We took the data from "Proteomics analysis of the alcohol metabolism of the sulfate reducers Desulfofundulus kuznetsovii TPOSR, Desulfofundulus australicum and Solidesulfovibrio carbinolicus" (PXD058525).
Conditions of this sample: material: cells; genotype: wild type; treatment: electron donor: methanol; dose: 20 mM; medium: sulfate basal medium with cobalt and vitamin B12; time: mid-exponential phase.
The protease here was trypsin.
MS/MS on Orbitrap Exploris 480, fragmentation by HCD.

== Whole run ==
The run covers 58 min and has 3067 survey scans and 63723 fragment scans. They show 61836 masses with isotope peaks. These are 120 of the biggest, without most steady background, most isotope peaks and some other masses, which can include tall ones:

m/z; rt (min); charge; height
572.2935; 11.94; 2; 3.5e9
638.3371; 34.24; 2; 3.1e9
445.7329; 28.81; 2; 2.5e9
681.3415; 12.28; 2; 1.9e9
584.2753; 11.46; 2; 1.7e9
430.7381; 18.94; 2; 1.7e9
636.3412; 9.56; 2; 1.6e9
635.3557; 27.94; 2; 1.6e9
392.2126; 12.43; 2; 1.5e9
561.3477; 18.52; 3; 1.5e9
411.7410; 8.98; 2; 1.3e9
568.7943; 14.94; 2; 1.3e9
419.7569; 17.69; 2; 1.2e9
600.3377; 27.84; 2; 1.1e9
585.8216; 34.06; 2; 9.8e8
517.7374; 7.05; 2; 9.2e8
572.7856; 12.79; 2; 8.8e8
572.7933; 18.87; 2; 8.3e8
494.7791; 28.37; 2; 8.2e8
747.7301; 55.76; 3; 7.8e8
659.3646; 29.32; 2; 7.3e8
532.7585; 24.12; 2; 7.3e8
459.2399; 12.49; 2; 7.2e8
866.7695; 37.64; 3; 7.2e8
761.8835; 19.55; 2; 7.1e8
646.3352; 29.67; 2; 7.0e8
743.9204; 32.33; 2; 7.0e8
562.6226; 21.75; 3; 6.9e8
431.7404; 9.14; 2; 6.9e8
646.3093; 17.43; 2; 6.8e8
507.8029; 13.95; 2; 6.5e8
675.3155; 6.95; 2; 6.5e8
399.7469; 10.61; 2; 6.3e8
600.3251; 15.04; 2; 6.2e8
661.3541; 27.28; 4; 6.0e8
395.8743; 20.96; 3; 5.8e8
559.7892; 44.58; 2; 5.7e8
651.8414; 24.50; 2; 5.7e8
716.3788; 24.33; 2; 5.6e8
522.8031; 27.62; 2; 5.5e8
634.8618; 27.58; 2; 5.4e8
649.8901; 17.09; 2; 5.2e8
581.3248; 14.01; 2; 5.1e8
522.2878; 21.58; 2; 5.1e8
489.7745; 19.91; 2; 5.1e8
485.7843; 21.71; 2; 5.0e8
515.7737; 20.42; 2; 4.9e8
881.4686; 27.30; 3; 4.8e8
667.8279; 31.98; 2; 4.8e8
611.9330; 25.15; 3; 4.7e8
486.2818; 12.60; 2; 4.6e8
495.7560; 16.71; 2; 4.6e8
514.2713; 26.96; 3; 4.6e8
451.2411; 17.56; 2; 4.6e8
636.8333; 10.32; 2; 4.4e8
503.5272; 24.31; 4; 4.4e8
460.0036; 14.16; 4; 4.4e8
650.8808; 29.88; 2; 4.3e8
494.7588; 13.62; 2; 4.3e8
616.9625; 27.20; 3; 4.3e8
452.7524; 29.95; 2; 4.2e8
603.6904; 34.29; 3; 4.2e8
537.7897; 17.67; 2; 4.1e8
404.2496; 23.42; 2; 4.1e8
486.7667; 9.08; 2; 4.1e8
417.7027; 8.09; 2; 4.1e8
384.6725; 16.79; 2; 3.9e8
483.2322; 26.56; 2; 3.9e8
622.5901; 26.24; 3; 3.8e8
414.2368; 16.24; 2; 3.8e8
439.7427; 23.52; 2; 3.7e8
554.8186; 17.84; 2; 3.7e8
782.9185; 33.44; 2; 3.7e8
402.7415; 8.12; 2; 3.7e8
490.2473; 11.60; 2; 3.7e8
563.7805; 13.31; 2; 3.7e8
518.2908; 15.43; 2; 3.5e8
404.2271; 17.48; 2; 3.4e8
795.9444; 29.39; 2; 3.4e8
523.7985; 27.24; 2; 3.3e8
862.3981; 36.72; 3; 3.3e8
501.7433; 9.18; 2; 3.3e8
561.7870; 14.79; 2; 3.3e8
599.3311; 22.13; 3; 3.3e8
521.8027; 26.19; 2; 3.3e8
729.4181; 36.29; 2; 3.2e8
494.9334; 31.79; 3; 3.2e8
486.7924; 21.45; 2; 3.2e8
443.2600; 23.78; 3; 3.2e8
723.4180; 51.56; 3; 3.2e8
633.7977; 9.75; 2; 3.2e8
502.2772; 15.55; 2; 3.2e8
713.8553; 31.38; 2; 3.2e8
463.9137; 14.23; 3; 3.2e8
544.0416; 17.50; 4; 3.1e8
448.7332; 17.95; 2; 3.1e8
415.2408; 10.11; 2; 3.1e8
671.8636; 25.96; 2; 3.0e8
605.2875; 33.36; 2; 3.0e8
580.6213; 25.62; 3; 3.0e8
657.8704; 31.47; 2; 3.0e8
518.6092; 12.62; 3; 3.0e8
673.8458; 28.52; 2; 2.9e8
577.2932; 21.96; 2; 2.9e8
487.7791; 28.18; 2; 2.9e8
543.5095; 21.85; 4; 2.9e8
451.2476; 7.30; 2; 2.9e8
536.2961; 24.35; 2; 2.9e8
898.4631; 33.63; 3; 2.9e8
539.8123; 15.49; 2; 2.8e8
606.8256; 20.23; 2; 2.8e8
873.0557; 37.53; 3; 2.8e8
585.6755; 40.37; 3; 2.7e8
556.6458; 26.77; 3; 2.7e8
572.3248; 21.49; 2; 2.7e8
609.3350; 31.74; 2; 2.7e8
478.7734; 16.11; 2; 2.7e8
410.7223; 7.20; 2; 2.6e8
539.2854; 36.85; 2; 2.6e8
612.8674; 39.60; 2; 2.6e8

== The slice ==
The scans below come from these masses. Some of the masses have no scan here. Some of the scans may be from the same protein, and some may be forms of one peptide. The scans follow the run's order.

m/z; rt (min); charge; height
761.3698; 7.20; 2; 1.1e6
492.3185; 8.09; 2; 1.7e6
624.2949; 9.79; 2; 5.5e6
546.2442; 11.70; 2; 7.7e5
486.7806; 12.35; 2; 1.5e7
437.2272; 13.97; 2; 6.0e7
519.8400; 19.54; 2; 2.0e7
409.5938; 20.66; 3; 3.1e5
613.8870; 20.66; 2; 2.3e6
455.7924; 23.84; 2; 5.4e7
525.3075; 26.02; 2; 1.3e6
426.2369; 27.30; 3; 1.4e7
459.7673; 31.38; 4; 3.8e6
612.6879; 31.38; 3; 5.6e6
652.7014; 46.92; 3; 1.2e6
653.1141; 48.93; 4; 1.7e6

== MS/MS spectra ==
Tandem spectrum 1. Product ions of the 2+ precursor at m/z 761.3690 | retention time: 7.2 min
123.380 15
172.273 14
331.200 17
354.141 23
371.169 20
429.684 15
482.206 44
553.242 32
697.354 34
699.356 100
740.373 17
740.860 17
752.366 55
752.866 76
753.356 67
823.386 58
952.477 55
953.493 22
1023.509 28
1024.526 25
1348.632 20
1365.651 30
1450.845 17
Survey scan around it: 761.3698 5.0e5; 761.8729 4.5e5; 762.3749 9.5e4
Assigned peaks: 354.141 = b4 | 371.169 = internal GGQQ | 482.206 = b5 | 553.242 = b6 | 697.354 = y15-NH3²⁺ | 699.356 = y7 | 752.366 = precursor-H2O²⁺ | 752.866 = precursor-NH3²⁺ | 823.386 = b9 | 952.477 = y10-NH3 | 1023.509 = y11-NH3
Potential peptides:
* [Gln->pyro-Glu]-QGGQQAGGRPQQGGGR, 0.90
From: Single-stranded DNA-binding protein (C3Y92_14690, A0A4P6HNZ7, Solidesulfovibrio carbinolicus)

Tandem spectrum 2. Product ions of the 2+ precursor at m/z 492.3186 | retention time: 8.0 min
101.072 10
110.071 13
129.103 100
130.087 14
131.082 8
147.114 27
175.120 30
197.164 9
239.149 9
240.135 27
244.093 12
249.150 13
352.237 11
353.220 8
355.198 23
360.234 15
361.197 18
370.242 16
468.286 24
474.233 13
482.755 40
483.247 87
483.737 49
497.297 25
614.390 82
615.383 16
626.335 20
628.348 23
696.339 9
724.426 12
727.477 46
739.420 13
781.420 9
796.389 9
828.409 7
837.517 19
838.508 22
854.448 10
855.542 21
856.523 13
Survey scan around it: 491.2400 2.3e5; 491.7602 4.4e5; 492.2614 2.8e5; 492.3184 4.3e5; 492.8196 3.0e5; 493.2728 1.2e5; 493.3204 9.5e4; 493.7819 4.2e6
Assigned peaks: no assignments
Potential peptides: no peptide assigned

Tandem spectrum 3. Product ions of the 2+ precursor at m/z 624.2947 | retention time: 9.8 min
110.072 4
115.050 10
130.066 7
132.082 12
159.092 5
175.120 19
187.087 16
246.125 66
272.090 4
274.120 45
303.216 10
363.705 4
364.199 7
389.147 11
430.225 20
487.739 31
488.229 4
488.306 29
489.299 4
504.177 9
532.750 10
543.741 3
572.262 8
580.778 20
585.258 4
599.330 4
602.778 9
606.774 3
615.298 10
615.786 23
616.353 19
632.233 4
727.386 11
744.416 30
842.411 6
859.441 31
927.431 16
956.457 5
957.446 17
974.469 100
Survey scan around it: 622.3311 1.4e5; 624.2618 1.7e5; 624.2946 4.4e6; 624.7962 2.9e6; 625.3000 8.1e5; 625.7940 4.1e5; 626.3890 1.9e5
Assigned peaks: 159.092 = imm. W | 175.120 = y1 | 246.125 = a2 | 274.120 = b2 | 303.216 = y2 | 364.199 = y6-NH3²⁺ | 389.147 = b3 | 430.225 = y7²⁺ | 487.739 = y8²⁺ | 504.177 = b4 | 572.262 = y9-NH3²⁺ | 580.778 = y9²⁺ | 599.330 = y5-NH3 | 615.786 = precursor-NH3²⁺ | 616.353 = y5 | 632.233 = b5 | 727.386 = y6-NH3 | 744.416 = y6 | 842.411 = y7-NH3 | 859.441 = y7 | 956.457 = y8-H2O | 957.446 = y8-NH3 | 974.469 = y8
Potential peptides:
* SWDDQQGQKR, 0.99
From: Single-stranded DNA-binding protein (C3Y92_14690, A0A4P6HNZ7, Solidesulfovibrio carbinolicus)

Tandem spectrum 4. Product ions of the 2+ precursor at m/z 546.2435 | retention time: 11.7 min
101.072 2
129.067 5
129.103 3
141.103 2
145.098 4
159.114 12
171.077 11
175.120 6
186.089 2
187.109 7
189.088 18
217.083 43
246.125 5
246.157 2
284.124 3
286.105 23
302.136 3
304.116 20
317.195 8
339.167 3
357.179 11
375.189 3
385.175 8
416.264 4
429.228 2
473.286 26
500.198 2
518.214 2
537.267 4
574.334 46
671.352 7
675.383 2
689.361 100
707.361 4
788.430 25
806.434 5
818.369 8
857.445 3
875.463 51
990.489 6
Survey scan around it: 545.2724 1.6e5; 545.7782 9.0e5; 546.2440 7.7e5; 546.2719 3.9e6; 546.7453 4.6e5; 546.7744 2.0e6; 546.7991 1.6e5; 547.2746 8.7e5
Assigned peaks: 101.072 = imm. Q | 129.103 = y1-H2O | 246.125 = a2 | 818.369 = y7
Potential peptides:
* SWDDQQGQK, 0.60
From: Single-stranded DNA-binding protein (C3Y92_14690, A0A4P6HNZ7, Solidesulfovibrio carbinolicus), if the peptide is right
Likely also present: TDSVDTGVAAR [z=2] - 175.120 = y1 | 217.083 = b2 | 246.157 = y2 | 304.116 = b3 | 317.195 = y3 | 416.264 = y4 | 473.286 = y5 | 574.334 = y6 | 689.361 = y7 | 788.430 = y8 | 875.463 = y9 | 990.489 = y10

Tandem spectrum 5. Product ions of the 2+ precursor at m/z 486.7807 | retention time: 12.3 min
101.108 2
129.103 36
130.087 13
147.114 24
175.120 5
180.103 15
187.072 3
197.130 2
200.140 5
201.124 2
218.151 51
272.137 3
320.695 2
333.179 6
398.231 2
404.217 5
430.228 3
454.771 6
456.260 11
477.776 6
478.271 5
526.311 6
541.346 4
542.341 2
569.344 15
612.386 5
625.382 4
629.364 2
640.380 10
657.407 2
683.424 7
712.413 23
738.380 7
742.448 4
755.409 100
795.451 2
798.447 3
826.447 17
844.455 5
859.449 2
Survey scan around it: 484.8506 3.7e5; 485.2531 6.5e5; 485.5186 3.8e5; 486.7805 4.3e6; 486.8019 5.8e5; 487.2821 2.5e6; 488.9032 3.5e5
Assigned peaks: 101.108 = imm. K | 129.103 = y1-H2O | 130.087 = y1-NH3 | 147.114 = y1 | 187.072 = internal DA | 200.140 = y2-H2O | 201.124 = y2-NH3 | 218.151 = y2 | 272.137 = b2 | 320.695 = b6²⁺ | 333.179 = y3 | 404.217 = y4 | 456.260 = b4 | 477.776 = precursor-H2O²⁺ | 478.271 = precursor-NH3²⁺ | 541.346 = a5 | 569.344 = b5 | 612.386 = a6 | 640.380 = b6 | 738.380 = b7-NH3 | 755.409 = b7 | 798.447 = y8-H2O | 826.447 = b8
Potential peptides:
* RDALIADAK, 0.90
* RLGEIADAK, 0.05
The evidence is split between these peptides.
From: Large ribosomal subunit protein bL9 (rplI, A0A4P6HLC9, Solidesulfovibrio carbinolicus)

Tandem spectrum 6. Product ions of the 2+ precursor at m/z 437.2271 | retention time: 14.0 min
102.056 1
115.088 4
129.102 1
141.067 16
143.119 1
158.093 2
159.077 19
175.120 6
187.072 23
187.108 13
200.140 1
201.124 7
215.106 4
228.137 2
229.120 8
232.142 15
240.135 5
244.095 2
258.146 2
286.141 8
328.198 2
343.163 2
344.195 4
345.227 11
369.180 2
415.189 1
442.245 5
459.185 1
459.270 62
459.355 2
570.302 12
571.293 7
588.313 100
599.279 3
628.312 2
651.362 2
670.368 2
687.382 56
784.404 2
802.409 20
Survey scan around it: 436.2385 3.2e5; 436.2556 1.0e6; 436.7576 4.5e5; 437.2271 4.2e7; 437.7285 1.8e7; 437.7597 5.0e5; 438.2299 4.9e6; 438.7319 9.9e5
Assigned peaks: 102.056 = imm. E | 158.093 = y1-NH3 | 159.077 = a2 | 175.120 = y1 | 187.072 = b2 | 200.140 = internal NL-CO | 201.124 = internal VE-CO | 228.137 = internal NL | 229.120 = internal VE | 232.142 = y2 | 244.095 = internal EN | 258.146 = a3 | 286.141 = b3 | 328.198 = y3-NH3 | 343.163 = internal VEN | 344.195 = y6²⁺ | 345.227 = y3 | 442.245 = y4-NH3 | 459.270 = y4 | 570.302 = y5-H2O | 588.313 = y5 | 687.382 = y6 | 784.404 = y7-H2O | 802.409 = y7
Potential peptides:
* ADVENLGR, 0.99
From: Large ribosomal subunit protein bL9 (rplI, A0A4P6HLC9, Solidesulfovibrio carbinolicus)

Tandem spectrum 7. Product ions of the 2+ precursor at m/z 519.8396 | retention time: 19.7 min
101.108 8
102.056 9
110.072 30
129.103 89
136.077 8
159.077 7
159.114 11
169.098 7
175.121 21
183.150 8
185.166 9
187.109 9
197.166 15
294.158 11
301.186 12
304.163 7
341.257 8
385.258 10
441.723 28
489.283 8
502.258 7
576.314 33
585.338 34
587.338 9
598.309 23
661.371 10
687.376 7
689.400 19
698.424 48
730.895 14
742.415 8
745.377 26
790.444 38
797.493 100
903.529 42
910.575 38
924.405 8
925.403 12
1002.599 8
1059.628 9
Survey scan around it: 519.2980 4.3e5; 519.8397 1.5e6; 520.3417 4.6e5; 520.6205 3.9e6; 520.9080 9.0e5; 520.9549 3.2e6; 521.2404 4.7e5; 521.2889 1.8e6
Assigned peaks: 101.108 = a1 | 102.056 = imm. E | 175.121 = y1 | 341.257 = b3 | 385.258 = y3 | 585.338 = y5 | 698.424 = y6 | 797.493 = y7 | 910.575 = y8
Potential peptides:
* KIVLAEPIR, 0.99
From: Large ribosomal subunit protein bL9 (rplI, A0A4P6HLC9, Solidesulfovibrio carbinolicus)
Likely also present: VSAENGVLTISGERK [z=3] - 187.109 = b2 | 489.283 = y4 | 576.314 = y5 | 689.400 = y6 | 790.444 = y7 | 903.529 = y8 | 1002.599 = y9 | 1059.628 = y10

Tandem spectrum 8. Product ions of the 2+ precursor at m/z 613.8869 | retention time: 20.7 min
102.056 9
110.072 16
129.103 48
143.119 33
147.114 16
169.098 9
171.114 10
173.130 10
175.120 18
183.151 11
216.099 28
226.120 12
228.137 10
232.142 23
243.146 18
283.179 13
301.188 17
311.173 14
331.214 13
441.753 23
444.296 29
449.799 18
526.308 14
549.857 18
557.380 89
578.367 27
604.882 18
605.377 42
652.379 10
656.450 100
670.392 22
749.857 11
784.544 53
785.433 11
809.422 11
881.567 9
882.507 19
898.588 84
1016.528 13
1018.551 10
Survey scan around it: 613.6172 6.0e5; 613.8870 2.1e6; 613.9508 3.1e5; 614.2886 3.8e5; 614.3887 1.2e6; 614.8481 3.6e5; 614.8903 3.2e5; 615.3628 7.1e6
Assigned peaks: 175.120 = y1 | 216.099 = b3 | 228.137 = internal IN | 232.142 = y2 | 243.146 = internal NK | 311.173 = b4-H2O | 331.214 = y3 | 444.296 = y4 | 449.799 = y8²⁺ | 549.857 = y10²⁺ | 557.380 = y5 | 578.367 = y11²⁺ | 604.882 = precursor-H2O²⁺ | 605.377 = precursor-NH3²⁺ | 652.379 = b7-H2O | 656.450 = y6 | 670.392 = b7 | 784.544 = y7 | 881.567 = y8-NH3 | 898.588 = y8
Potential peptides:
* AGSINKVILVGR, 0.99
From: Single-stranded DNA-binding protein (C3Y92_14690, A0A4P6HNZ7, Solidesulfovibrio carbinolicus)

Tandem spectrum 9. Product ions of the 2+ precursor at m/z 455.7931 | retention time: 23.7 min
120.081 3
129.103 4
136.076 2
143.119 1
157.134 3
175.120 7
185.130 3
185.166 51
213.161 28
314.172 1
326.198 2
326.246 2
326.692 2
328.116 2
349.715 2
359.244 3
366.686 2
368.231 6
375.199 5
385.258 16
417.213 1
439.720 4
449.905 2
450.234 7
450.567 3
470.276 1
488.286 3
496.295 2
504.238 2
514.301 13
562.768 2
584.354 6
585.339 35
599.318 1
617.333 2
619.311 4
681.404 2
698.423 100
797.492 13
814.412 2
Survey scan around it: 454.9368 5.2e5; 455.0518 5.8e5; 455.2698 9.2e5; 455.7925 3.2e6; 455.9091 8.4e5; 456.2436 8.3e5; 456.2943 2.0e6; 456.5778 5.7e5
Relative to scan 7, this peptide measures about 128.09 Da lighter. Shared peaks include that scan's y1, y3, y5, y6 and y7. Moved by the same mass: scan 7's b3 to 213.161 (b2 here).
Assigned peaks: 157.134 = internal LA-CO | 175.120 = y1 | 185.130 = internal LA | 185.166 = a2 | 213.161 = b2 | 314.172 = internal LAE | 326.246 = b3 | 349.715 = y6²⁺ | 368.231 = y3-NH3 | 385.258 = y3 | 496.295 = y4-H2O | 514.301 = y4 | 585.339 = y5 | 698.423 = y6 | 797.492 = y7
Potential peptides:
* IVLAEPIR, 0.99
From: Large ribosomal subunit protein bL9 (rplI, A0A4P6HLC9, Solidesulfovibrio carbinolicus)

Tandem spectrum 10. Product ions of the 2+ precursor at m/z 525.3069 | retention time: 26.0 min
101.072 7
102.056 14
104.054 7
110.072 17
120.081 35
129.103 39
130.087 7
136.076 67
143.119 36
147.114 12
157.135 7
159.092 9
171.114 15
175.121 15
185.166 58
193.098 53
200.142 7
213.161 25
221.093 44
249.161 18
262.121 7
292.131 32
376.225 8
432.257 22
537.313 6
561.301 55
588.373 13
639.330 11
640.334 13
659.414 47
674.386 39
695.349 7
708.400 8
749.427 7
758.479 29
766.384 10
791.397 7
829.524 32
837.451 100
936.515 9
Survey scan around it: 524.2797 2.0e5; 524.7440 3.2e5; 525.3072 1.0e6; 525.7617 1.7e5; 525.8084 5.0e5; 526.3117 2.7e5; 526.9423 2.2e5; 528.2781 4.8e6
Assigned peaks: 102.056 = imm. E | 136.076 = imm. Y | 175.121 = y1 | 185.166 = a2 | 213.161 = b2 | 376.225 = b3 | 432.257 = y4 | 561.301 = y5 | 674.386 = y6 | 837.451 = y7 | 936.515 = y8
Potential peptides:
* LVYIEGSIR, 0.99
From: Single-stranded DNA-binding protein (C3Y92_14690, A0A4P6HNZ7, Solidesulfovibrio carbinolicus)

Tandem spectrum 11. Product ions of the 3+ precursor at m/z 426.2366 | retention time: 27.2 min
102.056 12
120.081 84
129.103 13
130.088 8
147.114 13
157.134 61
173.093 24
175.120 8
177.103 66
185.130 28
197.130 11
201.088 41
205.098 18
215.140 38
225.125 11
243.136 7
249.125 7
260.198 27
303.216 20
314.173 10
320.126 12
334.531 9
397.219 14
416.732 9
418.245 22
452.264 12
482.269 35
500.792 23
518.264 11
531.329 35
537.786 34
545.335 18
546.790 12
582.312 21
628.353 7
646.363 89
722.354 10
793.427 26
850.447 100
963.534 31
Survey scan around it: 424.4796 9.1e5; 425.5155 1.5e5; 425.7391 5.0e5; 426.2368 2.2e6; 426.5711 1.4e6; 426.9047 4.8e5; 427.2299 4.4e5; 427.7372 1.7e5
Assigned peaks: 102.056 = imm. E | 120.081 = imm. F | 129.103 = y1-H2O | 130.088 = y1-NH3 | 147.114 = y1 | 157.134 = a2 | 173.093 = internal AE-CO | 177.103 = internal GF-CO | 185.130 = b2 | 201.088 = internal AE | 205.098 = internal GF | 215.140 = internal EL-CO | 225.125 = internal EL-H2O | 243.136 = internal EL | 303.216 = y2 | 314.173 = b3 | 320.126 = internal GFD | 397.219 = y6²⁺ | 418.245 = y3 | 482.269 = y8²⁺ | 531.329 = y4 | 537.786 = y9-H2O²⁺ | 546.790 = y9²⁺ | 582.312 = y10²⁺ | 628.353 = y5-H2O | 646.363 = y5 | 793.427 = y6 | 850.447 = y7 | 963.534 = y8
Potential peptides:
* LAELGFDIDRK, 0.99
From: Large ribosomal subunit protein bL9 (rplI, A0A4P6HLC9, Solidesulfovibrio carbinolicus)

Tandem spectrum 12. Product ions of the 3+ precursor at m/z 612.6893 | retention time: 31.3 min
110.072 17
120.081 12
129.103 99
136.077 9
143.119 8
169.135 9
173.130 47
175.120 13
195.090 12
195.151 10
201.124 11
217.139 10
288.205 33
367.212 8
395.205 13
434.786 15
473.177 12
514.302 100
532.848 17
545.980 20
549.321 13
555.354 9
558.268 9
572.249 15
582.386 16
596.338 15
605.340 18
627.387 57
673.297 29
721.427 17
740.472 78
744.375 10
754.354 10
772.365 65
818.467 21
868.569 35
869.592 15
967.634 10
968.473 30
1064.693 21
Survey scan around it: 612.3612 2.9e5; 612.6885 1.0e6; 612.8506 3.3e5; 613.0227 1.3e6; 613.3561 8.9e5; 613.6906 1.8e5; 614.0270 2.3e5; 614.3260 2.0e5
Assigned peaks: 110.072 = imm. H | 136.077 = imm. Y | 173.130 = a2 | 175.120 = y1 | 195.090 = internal GH | 201.124 = b2 | 288.205 = y2 | 367.212 = a4 | 395.205 = b4 | 434.786 = y7²⁺ | 473.177 = internal GHYD | 514.302 = y4 | 532.848 = y9²⁺ | 545.980 = y14³⁺ | 558.268 = b5 | 582.386 = y10²⁺ | 596.338 = b11-H2O²⁺ | 605.340 = b11²⁺ | 627.387 = y5 | 673.297 = b6 | 721.427 = y12²⁺ | 740.472 = y6 | 744.375 = a7 | 754.354 = b7-H2O | 772.365 = b7 | 818.467 = y14²⁺ | 868.569 = y7 | 967.634 = y8 | 1064.693 = y9
Potential peptides:
* SLGHYDVPVKLLPELR, 0.99
From: Large ribosomal subunit protein bL9 (rplI, A0A4P6HLC9, Solidesulfovibrio carbinolicus)

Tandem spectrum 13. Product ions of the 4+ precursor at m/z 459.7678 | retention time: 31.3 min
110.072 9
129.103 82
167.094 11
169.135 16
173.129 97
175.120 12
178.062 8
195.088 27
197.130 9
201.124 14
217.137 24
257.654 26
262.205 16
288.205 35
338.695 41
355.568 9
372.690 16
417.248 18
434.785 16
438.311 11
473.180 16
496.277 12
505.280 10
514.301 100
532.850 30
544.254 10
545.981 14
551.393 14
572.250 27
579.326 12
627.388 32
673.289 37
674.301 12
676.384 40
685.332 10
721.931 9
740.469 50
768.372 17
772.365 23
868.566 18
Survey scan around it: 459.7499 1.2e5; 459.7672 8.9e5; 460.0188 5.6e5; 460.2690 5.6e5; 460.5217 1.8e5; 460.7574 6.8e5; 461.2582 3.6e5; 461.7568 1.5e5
The same neutral mass as scan 12, in a different charge state and at about the same time. Shared peaks include scan 12's y2, y4, y5, y6, y7, y7²⁺, y9²⁺ and y14³⁺.
Assigned peaks: 110.072 = imm. H | 167.094 = internal GH-CO | 169.135 = internal VP-CO | 173.129 = a2 | 175.120 = y1 | 195.088 = internal GH | 197.130 = internal VP | 201.124 = b2 | 257.654 = y4²⁺ | 288.205 = y2 | 355.568 = y9³⁺ | 417.248 = y3 | 434.785 = y7²⁺ | 438.311 = internal PVKL | 473.180 = internal GHYD | 514.301 = y4 | 532.850 = y9²⁺ | 545.981 = y14³⁺ | 551.393 = internal PVKLL | 627.388 = y5 | 740.469 = y6 | 772.365 = b7 | 868.566 = y7
Potential peptides:
* SLGHYDVPVKLLPELR, 0.99
From: Large ribosomal subunit protein bL9 (rplI, A0A4P6HLC9, Solidesulfovibrio carbinolicus)

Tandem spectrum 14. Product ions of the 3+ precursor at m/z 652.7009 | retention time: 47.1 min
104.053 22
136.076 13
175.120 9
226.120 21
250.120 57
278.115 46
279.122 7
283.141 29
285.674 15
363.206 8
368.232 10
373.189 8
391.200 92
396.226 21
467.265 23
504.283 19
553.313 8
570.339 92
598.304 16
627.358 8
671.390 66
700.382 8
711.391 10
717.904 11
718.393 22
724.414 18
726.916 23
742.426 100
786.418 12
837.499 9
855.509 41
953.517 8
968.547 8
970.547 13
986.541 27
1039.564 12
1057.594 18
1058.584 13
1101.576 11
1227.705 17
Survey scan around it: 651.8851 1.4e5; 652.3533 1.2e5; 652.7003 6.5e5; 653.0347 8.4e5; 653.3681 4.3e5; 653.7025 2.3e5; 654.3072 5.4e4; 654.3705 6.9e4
Assigned peaks: 104.053 = imm. M | 136.076 = imm. Y | 175.120 = y1 | 226.120 = internal PQ | 250.120 = a2 | 278.115 = b2 | 283.141 = internal PQG | 285.674 = y5²⁺ | 363.206 = a3 | 373.189 = b3-H2O | 391.200 = b3 | 396.226 = internal IPQG | 467.265 = internal PQGLA | 504.283 = b4 | 553.313 = y5-NH3 | 570.339 = y5 | 598.304 = internal PQGLAM | 671.390 = y6 | 711.391 = b6-H2O | 717.904 = y14-H2O²⁺ | 718.393 = y14-NH3²⁺ | 724.414 = y7-H2O | 726.916 = y14²⁺ | 742.426 = y7 | 786.418 = b7 | 837.499 = y8-H2O | 855.509 = y8 | 953.517 = b9-NH3 | 968.547 = y9-H2O | 970.547 = b9 | 986.541 = y9 | 1039.564 = y10-H2O | 1057.594 = y10 | 1101.576 = b10 | 1227.705 = y12
Potential peptides:
* NYLIPQGLAMLATPANLR, 0.99
From: Large ribosomal subunit protein bL9 (rplI, A0A4P6HLC9, Solidesulfovibrio carbinolicus)

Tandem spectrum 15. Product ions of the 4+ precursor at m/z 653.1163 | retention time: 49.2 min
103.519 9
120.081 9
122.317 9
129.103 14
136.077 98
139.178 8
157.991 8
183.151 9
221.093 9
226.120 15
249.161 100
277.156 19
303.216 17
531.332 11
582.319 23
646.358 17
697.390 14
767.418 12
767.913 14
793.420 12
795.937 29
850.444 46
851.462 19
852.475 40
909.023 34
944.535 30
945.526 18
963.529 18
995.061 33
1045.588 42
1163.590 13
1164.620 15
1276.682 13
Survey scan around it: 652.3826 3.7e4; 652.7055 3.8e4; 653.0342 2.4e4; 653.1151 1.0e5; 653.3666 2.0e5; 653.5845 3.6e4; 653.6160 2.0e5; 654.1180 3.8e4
Compared with scan 11, this peptide measures about 1332.75 Da heavier. Shared peaks include that scan's y2, y4, y5, y7, y8 and y10²⁺.
Assigned peaks: 120.081 = imm. F | 129.103 = y1-H2O | 136.077 = imm. Y | 221.093 = internal YG | 249.161 = a2 | 277.156 = b2 | 303.216 = y2 | 531.332 = y4 | 582.319 = y10²⁺ | 646.358 = y5 | 697.390 = y19³⁺ | 793.420 = b8 | 795.937 = y14²⁺ | 850.444 = y7 | 852.475 = y15²⁺ | 909.023 = b18²⁺ | 944.535 = y17²⁺ | 945.526 = y8-H2O | 963.529 = y8 | 995.061 = y18²⁺ | 1045.588 = y19²⁺ | 1163.590 = y10 | 1276.682 = y11
Potential peptides:
* LYGSVTTAIIADKLAELGFDIDRK, 0.99
From: Large ribosomal subunit protein bL9 (rplI, A0A4P6HLC9, Solidesulfovibrio carbinolicus)

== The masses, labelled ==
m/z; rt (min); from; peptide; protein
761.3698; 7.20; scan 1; [Gln->pyro-Glu]-QGGQQAGGRPQQGGGR; Single-stranded DNA-binding protein (A0A4P6HNZ7)
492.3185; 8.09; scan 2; unknown; -
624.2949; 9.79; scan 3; SWDDQQGQKR; Single-stranded DNA-binding protein (A0A4P6HNZ7)
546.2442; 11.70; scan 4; SWDDQQGQK (uncertain); Single-stranded DNA-binding protein (A0A4P6HNZ7), if the peptide is right
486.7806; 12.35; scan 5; RDALIADAK; rplI
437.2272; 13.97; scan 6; ADVENLGR; rplI
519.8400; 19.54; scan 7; KIVLAEPIR; rplI
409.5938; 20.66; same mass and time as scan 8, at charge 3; AGSINKVILVGR; Single-stranded DNA-binding protein (A0A4P6HNZ7)
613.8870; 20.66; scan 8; AGSINKVILVGR; Single-stranded DNA-binding protein (A0A4P6HNZ7)
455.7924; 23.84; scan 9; IVLAEPIR; rplI
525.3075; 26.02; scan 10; LVYIEGSIR; Single-stranded DNA-binding protein (A0A4P6HNZ7)
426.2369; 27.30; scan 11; LAELGFDIDRK; rplI
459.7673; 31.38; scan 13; SLGHYDVPVKLLPELR; rplI
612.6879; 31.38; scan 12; SLGHYDVPVKLLPELR; rplI
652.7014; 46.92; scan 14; NYLIPQGLAMLATPANLR; rplI
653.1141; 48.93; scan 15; LYGSVTTAIIADKLAELGFDIDRK; rplI

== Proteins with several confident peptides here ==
- Scans 1, 3, 8 and 10: 4 peptides of Single-stranded DNA-binding protein (C3Y92_14690, A0A4P6HNZ7, Solidesulfovibrio carbinolicus). These scans cover residues 2-13, 75-83, 86-95 and 159-174 of its 198 residues. Scan 4 may belong here too.
- Scans 5, 6, 7, 9, 11, 12, 13, 14 and 15: 8 peptides of Large ribosomal subunit protein bL9 (rplI, A0A4P6HLC9, Solidesulfovibrio carbinolicus). These scans cover residues 7-14, 28-45, 58-66 and 89-137 of its 177 residues.